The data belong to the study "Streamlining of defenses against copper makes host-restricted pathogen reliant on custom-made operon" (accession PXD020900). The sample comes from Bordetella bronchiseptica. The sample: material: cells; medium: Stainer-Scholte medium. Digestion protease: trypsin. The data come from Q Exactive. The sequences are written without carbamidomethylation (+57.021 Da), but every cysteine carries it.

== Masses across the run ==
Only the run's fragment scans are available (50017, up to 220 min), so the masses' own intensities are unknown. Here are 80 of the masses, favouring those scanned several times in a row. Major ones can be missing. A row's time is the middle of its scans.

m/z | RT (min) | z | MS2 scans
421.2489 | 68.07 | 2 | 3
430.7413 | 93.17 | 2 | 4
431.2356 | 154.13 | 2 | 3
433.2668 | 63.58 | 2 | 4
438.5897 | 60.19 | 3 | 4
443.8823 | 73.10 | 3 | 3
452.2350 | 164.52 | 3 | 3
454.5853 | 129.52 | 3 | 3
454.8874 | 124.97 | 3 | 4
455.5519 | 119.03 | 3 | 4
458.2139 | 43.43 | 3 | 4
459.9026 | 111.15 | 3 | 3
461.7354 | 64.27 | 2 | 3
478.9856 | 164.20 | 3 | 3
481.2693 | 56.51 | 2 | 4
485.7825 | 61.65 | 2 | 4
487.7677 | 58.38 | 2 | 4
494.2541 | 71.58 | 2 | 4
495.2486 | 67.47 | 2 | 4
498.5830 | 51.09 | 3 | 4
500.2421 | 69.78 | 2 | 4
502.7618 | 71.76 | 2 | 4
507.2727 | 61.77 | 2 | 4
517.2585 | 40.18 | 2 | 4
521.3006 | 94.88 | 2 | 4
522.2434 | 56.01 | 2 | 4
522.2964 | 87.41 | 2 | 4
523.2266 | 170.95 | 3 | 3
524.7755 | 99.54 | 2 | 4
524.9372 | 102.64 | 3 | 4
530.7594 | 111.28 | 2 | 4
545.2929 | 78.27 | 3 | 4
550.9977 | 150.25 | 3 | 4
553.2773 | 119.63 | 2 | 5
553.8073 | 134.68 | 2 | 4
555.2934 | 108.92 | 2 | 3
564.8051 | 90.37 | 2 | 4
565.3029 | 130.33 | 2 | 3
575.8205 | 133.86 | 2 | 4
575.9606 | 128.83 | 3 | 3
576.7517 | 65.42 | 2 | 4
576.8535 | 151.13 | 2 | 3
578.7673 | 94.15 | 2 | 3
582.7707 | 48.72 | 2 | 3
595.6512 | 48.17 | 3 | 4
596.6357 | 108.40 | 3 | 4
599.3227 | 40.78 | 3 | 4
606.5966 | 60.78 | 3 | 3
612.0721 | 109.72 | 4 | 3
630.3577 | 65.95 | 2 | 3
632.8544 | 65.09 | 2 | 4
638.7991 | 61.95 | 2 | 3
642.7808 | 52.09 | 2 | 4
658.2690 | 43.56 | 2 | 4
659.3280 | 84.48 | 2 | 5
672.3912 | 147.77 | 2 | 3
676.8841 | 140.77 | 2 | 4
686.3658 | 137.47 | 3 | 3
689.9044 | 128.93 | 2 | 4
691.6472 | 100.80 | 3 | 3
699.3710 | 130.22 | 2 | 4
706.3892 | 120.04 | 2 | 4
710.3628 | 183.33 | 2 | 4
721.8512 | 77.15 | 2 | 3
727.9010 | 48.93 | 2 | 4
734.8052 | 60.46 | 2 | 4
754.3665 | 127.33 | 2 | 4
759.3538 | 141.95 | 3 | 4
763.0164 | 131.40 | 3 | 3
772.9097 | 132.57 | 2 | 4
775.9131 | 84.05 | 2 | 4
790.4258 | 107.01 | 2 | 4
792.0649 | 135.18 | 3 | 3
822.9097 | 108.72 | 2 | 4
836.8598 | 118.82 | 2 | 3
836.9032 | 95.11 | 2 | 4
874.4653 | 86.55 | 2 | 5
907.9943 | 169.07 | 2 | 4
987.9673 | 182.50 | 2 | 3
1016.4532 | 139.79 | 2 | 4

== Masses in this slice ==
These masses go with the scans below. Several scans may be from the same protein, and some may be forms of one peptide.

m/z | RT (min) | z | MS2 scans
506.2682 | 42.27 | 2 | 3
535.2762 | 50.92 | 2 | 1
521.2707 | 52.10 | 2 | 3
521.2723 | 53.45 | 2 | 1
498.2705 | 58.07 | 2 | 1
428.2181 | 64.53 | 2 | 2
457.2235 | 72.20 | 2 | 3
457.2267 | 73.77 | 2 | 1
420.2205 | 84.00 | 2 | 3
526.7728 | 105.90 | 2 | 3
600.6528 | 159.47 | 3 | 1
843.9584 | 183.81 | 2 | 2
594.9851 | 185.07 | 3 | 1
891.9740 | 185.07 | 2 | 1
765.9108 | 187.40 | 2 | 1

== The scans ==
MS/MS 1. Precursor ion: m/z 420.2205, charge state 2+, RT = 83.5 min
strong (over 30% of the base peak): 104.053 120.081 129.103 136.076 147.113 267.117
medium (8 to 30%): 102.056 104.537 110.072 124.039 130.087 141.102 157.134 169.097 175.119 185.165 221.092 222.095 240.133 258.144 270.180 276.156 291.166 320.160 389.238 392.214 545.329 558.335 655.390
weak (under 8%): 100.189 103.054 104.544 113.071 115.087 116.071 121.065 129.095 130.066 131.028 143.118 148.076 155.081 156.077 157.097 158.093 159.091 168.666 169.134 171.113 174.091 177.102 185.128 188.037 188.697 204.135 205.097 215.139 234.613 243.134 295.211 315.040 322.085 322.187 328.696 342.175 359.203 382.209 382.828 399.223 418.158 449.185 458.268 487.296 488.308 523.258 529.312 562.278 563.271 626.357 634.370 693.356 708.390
Matches:
1. MYGVLEK (firm)
Source protein: Small ribosomal subunit protein uS4 (rpsD, P0A4C6)
Annotated peaks:
immonium M: 104.053
y1-H2O: 129.103
immonium Y: 136.076
y1: 147.113
a2: 267.117
y1-NH3: 130.087
y2-H2O: 258.144
y3: 389.238
y5: 545.329
YGV internal: 320.160
y2: 276.156
immonium E: 102.056
GVL internal: 270.180
y6: 708.390
y4: 488.308
GVLE internal: 399.223

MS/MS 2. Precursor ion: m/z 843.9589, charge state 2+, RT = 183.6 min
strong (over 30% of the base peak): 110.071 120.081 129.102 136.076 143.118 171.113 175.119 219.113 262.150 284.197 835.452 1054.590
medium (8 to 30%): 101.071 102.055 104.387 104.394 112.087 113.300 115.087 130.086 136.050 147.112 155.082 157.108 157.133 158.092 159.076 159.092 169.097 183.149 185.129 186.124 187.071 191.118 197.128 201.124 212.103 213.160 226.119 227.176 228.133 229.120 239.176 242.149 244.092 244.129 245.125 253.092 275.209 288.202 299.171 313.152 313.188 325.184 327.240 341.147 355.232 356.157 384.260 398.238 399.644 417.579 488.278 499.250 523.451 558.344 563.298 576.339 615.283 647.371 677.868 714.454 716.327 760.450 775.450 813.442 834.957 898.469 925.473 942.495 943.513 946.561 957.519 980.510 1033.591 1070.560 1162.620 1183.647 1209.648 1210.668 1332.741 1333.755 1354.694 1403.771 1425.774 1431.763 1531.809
Matches:
1. RGNTGETLIQLLESR (firm)
Source protein: Small ribosomal subunit protein uS4 (rpsD, P0A4C6)
Annotated peaks:
y2: 262.150
y1: 175.119
p-NH3++: 835.452
b13: 1425.774
b10: 1070.560
b9: 942.495
immonium R-NH3: 112.087
y1-H2O: 157.108
y1-NH3: 158.092
y2-NH3: 245.125
b7: 716.327
immonium Q: 101.071
immonium E: 102.055
b11: 1183.647
b6: 615.283
p-H2O++: 834.957
b9-NH3: 925.473
Likely also present: AVLAGLESSVLASVDKK [z=2] - y1 147.112, b2 171.113, y2 275.209, b3 284.197, b4 355.232, y5 576.339, y6 647.371, y9 946.561, y10 1033.591, y13 1332.741, y14 1403.771

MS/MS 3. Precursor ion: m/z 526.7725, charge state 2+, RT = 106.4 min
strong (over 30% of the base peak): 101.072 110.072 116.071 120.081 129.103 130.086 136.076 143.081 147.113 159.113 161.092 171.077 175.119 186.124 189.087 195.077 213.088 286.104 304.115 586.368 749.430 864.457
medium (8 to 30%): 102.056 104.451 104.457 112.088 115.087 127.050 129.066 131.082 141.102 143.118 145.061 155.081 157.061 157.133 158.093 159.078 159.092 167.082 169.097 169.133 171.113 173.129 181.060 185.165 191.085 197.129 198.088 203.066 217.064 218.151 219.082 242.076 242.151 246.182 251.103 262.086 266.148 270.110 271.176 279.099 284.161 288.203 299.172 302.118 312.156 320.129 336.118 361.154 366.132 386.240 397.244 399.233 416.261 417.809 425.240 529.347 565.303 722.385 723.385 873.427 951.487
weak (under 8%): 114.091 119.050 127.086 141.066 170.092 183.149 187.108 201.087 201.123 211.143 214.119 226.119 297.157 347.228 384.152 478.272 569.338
Matches:
1. TSDYGLQLR (firm)
Source protein: Small ribosomal subunit protein uS4 (rpsD, P0A4C6)
Annotated peaks:
y5: 586.368
a2: 161.092
immonium Y: 136.076
y1: 175.119
y6: 749.430
y7: 864.457
b3-H2O: 286.104
b2-H2O: 171.077
b2: 189.087
immonium Q: 101.072
b3: 304.115
y4: 529.347
y2: 288.203
y8: 951.487
y3: 416.261
DYG internal: 336.118
y1-NH3: 158.093
y2-NH3: 271.176
y3-NH3: 399.233
SDY internal: 366.132
immonium R-NH3: 112.088
GLQ internal: 299.172
y5-NH3: 569.338

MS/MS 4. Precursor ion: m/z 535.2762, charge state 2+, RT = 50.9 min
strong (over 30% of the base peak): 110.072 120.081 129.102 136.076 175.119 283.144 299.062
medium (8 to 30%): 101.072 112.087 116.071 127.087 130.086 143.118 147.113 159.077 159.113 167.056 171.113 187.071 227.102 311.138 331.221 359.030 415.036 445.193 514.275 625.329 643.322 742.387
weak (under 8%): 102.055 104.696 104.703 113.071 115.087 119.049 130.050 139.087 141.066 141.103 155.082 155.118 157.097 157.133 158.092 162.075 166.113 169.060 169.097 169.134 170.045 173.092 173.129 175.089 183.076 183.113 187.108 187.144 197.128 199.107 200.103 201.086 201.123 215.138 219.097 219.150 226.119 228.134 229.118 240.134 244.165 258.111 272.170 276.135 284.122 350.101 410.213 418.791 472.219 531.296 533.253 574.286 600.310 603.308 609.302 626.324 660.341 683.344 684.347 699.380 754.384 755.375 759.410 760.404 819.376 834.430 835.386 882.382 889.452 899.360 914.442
Matches:
1. YFVEAERR (firm)
Source protein: Small ribosomal subunit protein uS4 (rpsD, P0A4C6)
Annotated peaks:
immonium Y: 136.076
a2: 283.144
y1: 175.119
immonium F: 120.081
b2: 311.138
y6-NH3: 742.387
immonium R-NH3: 112.087
y5-NH3: 643.322
y2: 331.221
y4-NH3: 514.275
immonium E: 102.055
y4: 531.296
y6: 759.410
y7-NH3: 889.452
y5: 660.341
y1-NH3: 158.092

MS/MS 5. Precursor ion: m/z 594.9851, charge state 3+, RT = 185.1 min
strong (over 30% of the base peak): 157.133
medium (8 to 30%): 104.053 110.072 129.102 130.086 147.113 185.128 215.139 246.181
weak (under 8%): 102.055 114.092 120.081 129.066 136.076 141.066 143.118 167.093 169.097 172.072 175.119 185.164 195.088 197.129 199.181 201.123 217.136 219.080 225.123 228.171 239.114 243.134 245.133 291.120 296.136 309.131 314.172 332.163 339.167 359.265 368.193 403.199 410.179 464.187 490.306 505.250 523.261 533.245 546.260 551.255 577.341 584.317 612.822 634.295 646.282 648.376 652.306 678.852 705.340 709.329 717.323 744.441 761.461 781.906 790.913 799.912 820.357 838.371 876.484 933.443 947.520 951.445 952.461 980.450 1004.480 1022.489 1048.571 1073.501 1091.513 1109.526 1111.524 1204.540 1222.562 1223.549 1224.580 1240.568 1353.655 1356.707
Matches:
1. AIELNGHTADIASMLVK (firm)
Source protein: Small ribosomal subunit protein uS4 (rpsD, P0A4C6)
Annotated peaks:
a2: 157.133
b2: 185.128
y1: 147.113
immonium H: 110.072
y2: 246.181
immonium M: 104.053
y1-H2O: 129.102
y1-NH3: 130.086
IE-CO internal: 215.139
y10: 1048.571
y6: 648.376
IE internal: 243.134
y3: 359.265
y9: 947.520
b3: 314.172
GH internal: 195.088
immonium E: 102.055
y5: 577.341
y8: 876.484
b10: 1022.489
y7: 761.461
NGH internal: 309.131
y4: 490.306
GH-CO internal: 167.093
SML internal: 332.163
y15++: 799.912
SM internal: 219.080
b10-H2O: 1004.480
y15-H2O++: 790.913
IE-H2O internal: 225.123
IASM internal: 403.199
y2-H2O: 228.171
NGHT internal: 410.179
HT internal: 239.114
GHT internal: 296.136
y13++: 678.852
y11-H2O++: 584.317
ML internal: 245.133
b7++: 368.193
y7-NH3: 744.441
y12-H2O++: 612.822
y13: 1356.707
ML-CO internal: 217.136
NG internal: 172.072

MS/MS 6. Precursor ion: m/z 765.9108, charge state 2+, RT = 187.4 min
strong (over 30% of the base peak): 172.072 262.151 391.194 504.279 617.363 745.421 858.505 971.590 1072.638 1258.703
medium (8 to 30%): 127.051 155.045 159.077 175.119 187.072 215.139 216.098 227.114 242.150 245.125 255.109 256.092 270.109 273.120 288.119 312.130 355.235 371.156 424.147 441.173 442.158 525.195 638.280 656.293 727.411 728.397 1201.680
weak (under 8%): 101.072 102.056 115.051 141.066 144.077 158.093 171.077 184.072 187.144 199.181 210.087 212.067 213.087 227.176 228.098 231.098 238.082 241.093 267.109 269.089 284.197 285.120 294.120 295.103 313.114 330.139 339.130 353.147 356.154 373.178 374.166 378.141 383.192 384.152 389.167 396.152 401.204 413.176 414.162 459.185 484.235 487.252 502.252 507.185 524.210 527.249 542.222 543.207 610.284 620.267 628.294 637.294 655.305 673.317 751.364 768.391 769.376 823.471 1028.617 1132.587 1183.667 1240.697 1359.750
Compared with scan 2, this peptide measures about 156.10 Da lighter. Recurring here: that scan's y1 and y2. Moved by the same mass: that scan's b6 to 459.185 (b5 here).
Matches:
1. GNTGETLIQLLESR (firm)
Source protein: Small ribosomal subunit protein uS4 (rpsD, P0A4C6)
Annotated peaks:
y7: 858.505
y6: 745.421
y9: 1072.638
y2: 262.151
y8: 971.590
y5: 617.363
b2: 172.072
y11: 1258.703
y3: 391.194
y4: 504.279
y1: 175.119
y10: 1201.680
TGE internal: 288.119
b3: 273.120
y6-NH3: 728.397
b2-NH3: 155.045
TGE-H2O internal: 270.109
TG internal: 159.077
b7-NH3: 656.293
a3: 245.125
GE internal: 187.072
b5-H2O: 441.173
LIQ internal: 355.235
IQ internal: 242.150
y6-H2O: 727.411
b3-H2O: 255.109
b4-H2O: 312.130
TL internal: 215.139
b5-NH3: 442.158
b3-NH3: 256.092
NT internal: 216.098
b7-H2O: 655.305
ET-H2O internal: 213.087
b4-NH3: 313.114
immonium E: 102.056
b6-NH3: 543.207
y12: 1359.750
b6-H2O: 542.222
y1-NH3: 158.093
TL-CO internal: 187.144
b5: 459.185
TGET internal: 389.167
TG-H2O internal: 141.066
y11-H2O: 1240.697
b8-NH3: 769.376
ET internal: 231.098
y4-NH3: 487.252
LI-CO internal: 199.181
a2: 144.077
LI internal: 227.176
y3-NH3: 374.166
y10-H2O: 1183.667
b8-H2O: 768.391
b4: 330.139
GETL internal: 401.204
b7: 673.317
immonium Q: 101.072

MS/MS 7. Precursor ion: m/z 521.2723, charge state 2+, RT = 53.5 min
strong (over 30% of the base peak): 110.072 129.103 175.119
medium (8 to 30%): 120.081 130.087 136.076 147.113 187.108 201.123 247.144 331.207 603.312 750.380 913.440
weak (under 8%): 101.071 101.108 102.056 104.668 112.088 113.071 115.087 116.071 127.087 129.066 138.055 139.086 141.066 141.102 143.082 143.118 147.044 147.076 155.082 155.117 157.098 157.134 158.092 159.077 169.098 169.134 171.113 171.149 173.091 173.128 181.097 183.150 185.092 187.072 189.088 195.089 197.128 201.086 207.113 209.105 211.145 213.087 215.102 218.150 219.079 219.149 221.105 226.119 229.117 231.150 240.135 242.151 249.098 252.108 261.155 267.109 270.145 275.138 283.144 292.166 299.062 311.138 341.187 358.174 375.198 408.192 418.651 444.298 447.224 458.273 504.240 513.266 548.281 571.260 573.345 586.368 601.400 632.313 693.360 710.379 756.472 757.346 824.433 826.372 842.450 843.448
Matches:
1. KYFVEAER (firm)
Source protein: Small ribosomal subunit protein uS4 (rpsD, P0A4C6)
Annotated peaks:
y1: 175.119
immonium F: 120.081
immonium Y: 136.076
y6: 750.380
y7: 913.440
y5: 603.312
immonium R-NH3: 112.088
y1-NH3: 158.092
y4: 504.240
immonium E: 102.056
y3: 375.198
a1: 101.108
b2: 292.166
b2-NH3: 275.138
y3-NH3: 358.174
FVEA internal: 447.224

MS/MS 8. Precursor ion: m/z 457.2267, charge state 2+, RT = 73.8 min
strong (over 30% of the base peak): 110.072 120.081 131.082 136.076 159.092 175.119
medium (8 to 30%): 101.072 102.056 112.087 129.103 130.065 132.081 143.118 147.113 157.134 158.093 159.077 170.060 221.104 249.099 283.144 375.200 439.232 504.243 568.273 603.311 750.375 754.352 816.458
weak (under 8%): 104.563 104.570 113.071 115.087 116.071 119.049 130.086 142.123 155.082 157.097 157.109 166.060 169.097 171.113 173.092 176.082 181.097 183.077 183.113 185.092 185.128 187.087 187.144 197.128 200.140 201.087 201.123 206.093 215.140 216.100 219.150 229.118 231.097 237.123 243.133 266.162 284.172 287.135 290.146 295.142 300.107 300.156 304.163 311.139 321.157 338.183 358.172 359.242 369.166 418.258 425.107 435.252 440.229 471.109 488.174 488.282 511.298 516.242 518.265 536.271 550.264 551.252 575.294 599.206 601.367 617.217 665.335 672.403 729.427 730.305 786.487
Compared with scan 7, the neutral mass is about 128.09 Da lighter. The peaks in common include that scan's y1, y3, y4, y5 and y6.
Matches:
1. YFVEAER (firm)
Source protein: Small ribosomal subunit protein uS4 (rpsD, P0A4C6)
Annotated peaks:
immonium Y: 136.076
immonium F: 120.081
y1: 175.119
y5: 603.311
a2: 283.144
y4: 504.243
y1-NH3: 158.093
y3: 375.200
y6: 750.375
immonium E: 102.056
immonium R-NH3: 112.087
y2: 304.163
b2: 311.139
y3-NH3: 358.172
y2-NH3: 287.135
y1-H2O: 157.109
VEA internal: 300.156

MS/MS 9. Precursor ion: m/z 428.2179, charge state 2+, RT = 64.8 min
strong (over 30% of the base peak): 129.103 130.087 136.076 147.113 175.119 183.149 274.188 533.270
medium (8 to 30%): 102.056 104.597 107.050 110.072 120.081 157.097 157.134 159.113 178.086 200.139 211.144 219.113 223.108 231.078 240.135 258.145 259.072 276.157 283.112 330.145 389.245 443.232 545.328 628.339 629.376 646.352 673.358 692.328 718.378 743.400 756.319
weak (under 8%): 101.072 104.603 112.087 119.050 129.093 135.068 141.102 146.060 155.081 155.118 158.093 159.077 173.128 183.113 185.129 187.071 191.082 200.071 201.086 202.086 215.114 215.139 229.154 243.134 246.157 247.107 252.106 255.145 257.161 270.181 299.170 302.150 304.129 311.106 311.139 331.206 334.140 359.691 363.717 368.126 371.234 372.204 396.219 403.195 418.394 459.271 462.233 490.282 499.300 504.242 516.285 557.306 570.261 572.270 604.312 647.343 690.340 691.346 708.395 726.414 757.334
Against scan 1, the neutral mass is about 15.99 Da heavier. Recurring here: scan 1's y1, y2, y3, y5 and y6.
Matches:
1. M[+15.9949]YGVLEK (firm)
Source protein: Small ribosomal subunit protein uS4 (rpsD, P0A4C6)
Annotated peaks:
immonium Y: 136.076
y1-H2O: 129.103
y1: 147.113
y1-NH3: 130.087
y2-H2O: 258.145
y2: 276.157
a2: 283.112
y5: 545.328
immonium E: 102.056
y3: 389.245
b4-CH4SO: 403.195
GVL internal: 270.181
p-CH4SO++: 396.219
b3-CH4SO: 304.129
b2: 311.106
y6: 708.395
b2-CH4SO: 247.107
b3: 368.126
y3-H2O: 371.234
b5-CH4SO: 516.285

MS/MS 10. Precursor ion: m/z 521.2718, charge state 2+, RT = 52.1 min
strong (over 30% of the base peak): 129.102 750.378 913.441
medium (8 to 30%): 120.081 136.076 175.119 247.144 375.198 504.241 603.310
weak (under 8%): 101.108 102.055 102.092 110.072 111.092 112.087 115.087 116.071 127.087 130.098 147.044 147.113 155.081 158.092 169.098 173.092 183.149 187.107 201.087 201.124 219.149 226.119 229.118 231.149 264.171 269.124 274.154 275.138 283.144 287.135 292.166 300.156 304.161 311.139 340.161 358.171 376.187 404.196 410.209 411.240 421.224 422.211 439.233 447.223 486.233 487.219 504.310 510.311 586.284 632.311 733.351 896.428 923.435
The same precursor as scan 7. The peaks in common include scan 7's b2, y1, y3, y4, y5, y6 and y7.
Matches:
1. KYFVEAER (firm)
Source protein: Small ribosomal subunit protein uS4 (rpsD, P0A4C6)
Annotated peaks:
y6: 750.378
y7: 913.441
y1: 175.119
y5: 603.310
immonium Y: 136.076
FV internal: 247.144
y3: 375.198
y4: 504.241
immonium F: 120.081
a1: 101.108
YF internal: 311.139
b2-H2O: 274.154
b2-NH3: 275.138
b2: 292.166
YF-CO internal: 283.144
FV-CO internal: 219.149
y1-NH3: 158.092
y3-NH3: 358.171
FVE internal: 376.187
immonium R-NH3: 112.087
y2-NH3: 287.135
b3-H2O: 421.224
EA internal: 201.087
a2: 264.171
y4-NH3: 487.219
y4-H2O: 486.233
VE internal: 229.118
immonium E: 102.055
y6-NH3: 733.351
b3-NH3: 422.211
b3: 439.233
YFV internal: 410.209
VEA internal: 300.156
y2: 304.161
EA-CO internal: 173.092
a3: 411.240
y5-NH3: 586.284
FVEA internal: 447.223
VE-CO internal: 201.124

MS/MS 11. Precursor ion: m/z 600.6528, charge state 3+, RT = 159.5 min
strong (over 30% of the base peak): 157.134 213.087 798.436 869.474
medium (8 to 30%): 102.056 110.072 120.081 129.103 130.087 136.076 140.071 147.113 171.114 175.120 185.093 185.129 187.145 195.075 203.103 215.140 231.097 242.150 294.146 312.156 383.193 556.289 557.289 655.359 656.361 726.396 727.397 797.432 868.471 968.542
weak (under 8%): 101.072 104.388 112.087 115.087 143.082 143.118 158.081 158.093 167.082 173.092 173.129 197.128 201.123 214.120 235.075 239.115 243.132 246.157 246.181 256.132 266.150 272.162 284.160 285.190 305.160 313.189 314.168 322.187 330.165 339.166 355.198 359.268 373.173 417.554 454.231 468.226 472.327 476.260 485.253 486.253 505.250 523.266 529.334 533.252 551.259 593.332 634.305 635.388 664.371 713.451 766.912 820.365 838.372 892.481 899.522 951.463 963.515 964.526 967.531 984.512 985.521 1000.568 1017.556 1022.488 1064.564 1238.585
Matches:
1. AIELNGHTADIASM[+15.9949]LVK at M+1 (firm)
Source protein: Small ribosomal subunit protein uS4 (rpsD, P0A4C6)
Annotated peaks:
a2: 157.134
b2: 185.129
immonium H: 110.072
y1: 147.113
y1-H2O: 129.103
immonium E: 102.056
y1-NH3: 130.087
b9++: 454.231
y2: 246.181
y6: 664.371
y10: 1064.564
b3: 314.168
y10-CH4SO: 1000.568
b10: 1022.488
y5: 593.332
IAS internal: 272.162
y9-CH4SO: 899.522
y9 isotope: 964.526
y8: 892.481
y5-CH4SO: 529.334
y3: 359.268
y7-CH4SO: 713.451
y9: 963.515

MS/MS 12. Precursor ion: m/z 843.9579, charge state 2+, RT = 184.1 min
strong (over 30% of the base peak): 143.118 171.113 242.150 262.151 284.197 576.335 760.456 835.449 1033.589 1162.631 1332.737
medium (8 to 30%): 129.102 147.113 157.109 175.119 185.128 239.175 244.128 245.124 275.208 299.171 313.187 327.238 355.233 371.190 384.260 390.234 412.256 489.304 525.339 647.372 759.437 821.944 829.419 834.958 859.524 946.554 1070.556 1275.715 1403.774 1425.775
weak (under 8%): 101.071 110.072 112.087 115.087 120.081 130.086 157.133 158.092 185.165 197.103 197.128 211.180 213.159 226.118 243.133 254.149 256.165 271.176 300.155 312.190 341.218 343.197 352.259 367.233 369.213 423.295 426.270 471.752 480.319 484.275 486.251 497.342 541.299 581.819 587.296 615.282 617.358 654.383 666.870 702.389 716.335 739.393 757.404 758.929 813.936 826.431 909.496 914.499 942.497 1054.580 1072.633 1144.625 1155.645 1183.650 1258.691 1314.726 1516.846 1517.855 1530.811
Same precursor as scan 2. Recurring here: that scan's b6, b7, b9, b10, b11, b13, y1 and y2.
Matches:
1. RGNTGETLIQLLESR (firm)
Source protein: Small ribosomal subunit protein uS4 (rpsD, P0A4C6)
Annotated peaks:
p-NH3++: 835.449
y2: 262.151
y1: 175.119
b13: 1425.775
b8: 829.419
b10: 1070.556
y2-NH3: 245.124
y1-H2O: 157.109
p-H2O++: 834.958
y14: 1530.811
y1-NH3: 158.092
b9: 942.497
b11: 1183.650
immonium R-NH3: 112.087
b6: 615.282
immonium Q: 101.071
y9: 1072.633
b9++: 471.752
y11: 1258.691
b5: 486.251
b7: 716.335
b2-NH3: 197.103
a9: 914.499
y14-NH3++: 757.404
y5: 617.358
a11: 1155.645
Likely also present: AVLAGLESSVLASVDKK [z=2] - y1 147.113, b2 171.113, y2 275.208, b3 284.197, b4 355.233, y3 390.234, b5 412.256, y4 489.304, b6 525.339, y5 576.335, y6 647.372, b7 654.383, y7 760.456, y8 859.524, y9 946.554, y10 1033.589, y11 1162.631, y12 1275.715, y13 1332.737, y14 1403.774, y15 1516.846

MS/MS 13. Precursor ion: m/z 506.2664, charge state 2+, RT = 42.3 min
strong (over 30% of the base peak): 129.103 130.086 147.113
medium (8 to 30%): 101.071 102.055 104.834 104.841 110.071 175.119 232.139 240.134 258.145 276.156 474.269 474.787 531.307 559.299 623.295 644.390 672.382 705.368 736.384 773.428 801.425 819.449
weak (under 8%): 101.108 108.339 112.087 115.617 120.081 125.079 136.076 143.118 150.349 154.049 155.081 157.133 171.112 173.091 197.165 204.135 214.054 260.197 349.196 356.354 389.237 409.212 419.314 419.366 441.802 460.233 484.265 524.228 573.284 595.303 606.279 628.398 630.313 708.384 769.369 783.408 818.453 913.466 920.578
Relative to scan 9, the neutral mass is about 156.10 Da heavier. The peaks in common include that scan's y1, y2, y3 and y6. Moved by the same mass: scan 9's b3 to 524.228 (b4 here).
Matches:
1. RM[+15.9949]YGVLEK (firm)
Source protein: Small ribosomal subunit protein uS4 (rpsD, P0A4C6)
Annotated peaks:
y1-H2O: 129.103
y1: 147.113
y1-NH3: 130.086
y2-H2O: 258.145
immonium E: 102.055
b5: 623.295
b7-CH4SO: 801.425
b6-CH4SO: 672.382
b6: 736.384
b5-CH4SO: 559.299
y2: 276.156
p-CH4SO++: 474.269
b4: 524.228
a5: 595.303
immonium R-NH3: 112.087
immonium K: 101.108
y6: 708.384
immonium Y: 136.076
b4-CH4SO: 460.233
y3: 389.237

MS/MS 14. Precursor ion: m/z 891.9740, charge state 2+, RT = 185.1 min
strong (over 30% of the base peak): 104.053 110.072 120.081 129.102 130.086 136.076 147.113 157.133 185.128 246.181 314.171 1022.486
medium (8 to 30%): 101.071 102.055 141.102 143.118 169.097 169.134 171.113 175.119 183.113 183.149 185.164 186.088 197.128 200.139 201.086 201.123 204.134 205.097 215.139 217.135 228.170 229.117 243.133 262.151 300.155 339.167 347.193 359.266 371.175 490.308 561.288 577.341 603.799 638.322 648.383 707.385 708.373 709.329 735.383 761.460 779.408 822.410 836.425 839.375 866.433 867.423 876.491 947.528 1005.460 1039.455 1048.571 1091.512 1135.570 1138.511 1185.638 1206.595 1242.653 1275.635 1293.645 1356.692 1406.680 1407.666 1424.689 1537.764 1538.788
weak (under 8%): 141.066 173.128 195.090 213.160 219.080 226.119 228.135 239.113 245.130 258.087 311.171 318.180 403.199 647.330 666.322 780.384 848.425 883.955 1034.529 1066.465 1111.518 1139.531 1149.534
The same neutral mass as scan 5, in a different charge state and at about the same time. Recurring here: scan 5's y4, y5, y6, y7, y8, y9, y10 and y13.
Matches:
1. AIELNGHTADIASMLVK (firm)
Source protein: Small ribosomal subunit protein uS4 (rpsD, P0A4C6)
Annotated peaks:
b2: 185.128
y1: 147.113
a2: 157.133
y1-H2O: 129.102
b3: 314.171
immonium H: 110.072
y2: 246.181
immonium M: 104.053
y1-NH3: 130.086
b10: 1022.486
b12: 1206.595
y10: 1048.571
b13-H2O: 1275.635
immonium E: 102.055
b7: 735.383
y3: 359.266
IE internal: 243.133
y9: 947.528
b13: 1293.645
y7: 761.460
IE-CO internal: 215.139
b11: 1135.570
DI internal: 229.117
y12: 1242.653
y5: 577.341
LV-CO internal: 185.164
a7: 707.385
y2-H2O: 228.170
b14-NH3: 1407.666
b13-H2O++: 638.322
y13: 1356.692
y11: 1185.638
b14-H2O: 1406.680
b8: 836.425
y6: 648.383
b14: 1424.689
ADI internal: 300.155
y8: 876.491
b12++: 603.799
y4: 490.308
b15: 1537.764
LN-CO internal: 200.139
ML-CO internal: 217.135
b10-NH3: 1005.460
LV internal: 213.160
GH internal: 195.090
ML internal: 245.130
HT internal: 239.113
b13++: 647.330
LN internal: 228.135
SM internal: 219.080
IASM internal: 403.199
Likely also present: LSDALHAASPANGVEVVAEYDDVAEK [z=3] - b2 201.123, y3 347.193, y5 561.288, b7 708.373, b8 779.408, y7 839.375, b9 866.433, b11 1034.529, y9 1039.455

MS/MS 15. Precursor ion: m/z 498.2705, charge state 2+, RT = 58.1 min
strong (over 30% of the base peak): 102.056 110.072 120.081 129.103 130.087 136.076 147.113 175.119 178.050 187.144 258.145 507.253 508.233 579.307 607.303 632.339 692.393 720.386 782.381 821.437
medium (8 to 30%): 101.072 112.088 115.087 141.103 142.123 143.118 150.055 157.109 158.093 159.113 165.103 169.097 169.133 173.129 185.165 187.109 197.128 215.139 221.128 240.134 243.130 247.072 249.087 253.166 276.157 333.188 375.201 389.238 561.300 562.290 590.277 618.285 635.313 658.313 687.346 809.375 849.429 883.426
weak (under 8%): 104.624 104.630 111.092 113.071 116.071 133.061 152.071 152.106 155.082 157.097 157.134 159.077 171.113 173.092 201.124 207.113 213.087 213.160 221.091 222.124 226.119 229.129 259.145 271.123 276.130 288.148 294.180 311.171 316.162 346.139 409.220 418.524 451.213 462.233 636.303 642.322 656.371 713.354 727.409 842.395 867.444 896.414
Relative to scan 13, this peptide measures about 15.99 Da lighter. The peaks in common include scan 13's y1, y2 and y3. Moved by the same mass: that scan's b4 to 508.233, b5 to 607.303, b6 to 720.386.
Matches:
1. RMYGVLEK (firm)
Source protein: Small ribosomal subunit protein uS4 (rpsD, P0A4C6)
Annotated peaks:
y1-H2O: 129.103
y1: 147.113
y1-NH3: 130.087
b5: 607.303
a6: 692.393
immonium E: 102.056
y2-H2O: 258.145
a5: 579.307
b6: 720.386
a7: 821.437
immonium Y: 136.076
b4: 508.233
b7: 849.429
y2: 276.157
immonium R-NH3: 112.088
y3: 389.238
b5-NH3: 590.277
b2-NH3: 271.123
b3: 451.213
b2: 288.148
Likely also present: LTFQGSSTR [z=2] - y1 175.119, b2 215.139, y5 507.253, y6 635.313, y7 782.381, y8 883.426

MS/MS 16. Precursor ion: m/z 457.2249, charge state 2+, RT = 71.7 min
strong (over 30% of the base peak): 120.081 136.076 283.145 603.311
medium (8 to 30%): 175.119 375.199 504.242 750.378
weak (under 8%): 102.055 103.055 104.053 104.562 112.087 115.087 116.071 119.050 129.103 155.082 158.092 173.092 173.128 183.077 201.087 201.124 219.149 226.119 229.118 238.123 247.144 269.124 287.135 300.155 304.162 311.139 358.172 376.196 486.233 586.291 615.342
Same precursor as scan 8, but 2 min earlier. The peaks in common include that scan's b2, y1, y2, y3, y4, y5 and y6.
Matches:
1. YFVEAER (firm)
Source protein: Small ribosomal subunit protein uS4 (rpsD, P0A4C6)
Annotated peaks:
immonium Y: 136.076
immonium F: 120.081
y5: 603.311
a2: 283.145
y1: 175.119
y4: 504.242
y3: 375.199
y6: 750.378
b2: 311.139
y1-NH3: 158.092
FV-CO internal: 219.149
VE internal: 229.118
y2-NH3: 287.135
FV internal: 247.144
y3-NH3: 358.172
EA internal: 201.087
y4-H2O: 486.233
VE-CO internal: 201.124
VEA internal: 300.155
immonium E: 102.055
EA-CO internal: 173.092
y2: 304.162
immonium R-NH3: 112.087
EA-H2O internal: 183.077

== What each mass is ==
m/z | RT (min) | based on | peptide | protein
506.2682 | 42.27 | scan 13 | RM[+15.9949]YGVLEK | rpsD
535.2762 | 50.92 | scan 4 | YFVEAERR | rpsD
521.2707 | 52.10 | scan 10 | KYFVEAER | rpsD
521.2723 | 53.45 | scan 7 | KYFVEAER | rpsD
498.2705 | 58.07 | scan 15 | RMYGVLEK | rpsD
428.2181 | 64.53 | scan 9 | M[+15.9949]YGVLEK | rpsD
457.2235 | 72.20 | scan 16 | YFVEAER | rpsD
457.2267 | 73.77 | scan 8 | YFVEAER | rpsD
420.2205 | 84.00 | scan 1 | MYGVLEK | rpsD
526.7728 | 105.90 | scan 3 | TSDYGLQLR | rpsD
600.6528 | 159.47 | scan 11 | AIELNGHTADIASM[+15.9949]LVK at M+1 | rpsD
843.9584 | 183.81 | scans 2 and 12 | RGNTGETLIQLLESR | rpsD
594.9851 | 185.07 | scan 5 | AIELNGHTADIASMLVK | rpsD
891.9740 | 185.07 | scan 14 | AIELNGHTADIASMLVK | rpsD
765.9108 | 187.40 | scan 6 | GNTGETLIQLLESR | rpsD

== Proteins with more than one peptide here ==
- Scans 1, 2, 3, 4, 5, 6, 7, 8, 9, 10, 11, 12, 13, 14, 15 and 16: 9 peptides of Small ribosomal subunit protein uS4 (rpsD, P0A4C6). These scans cover residues 49-57, 64-71, 75-98 and 123-139 of its 207 residues.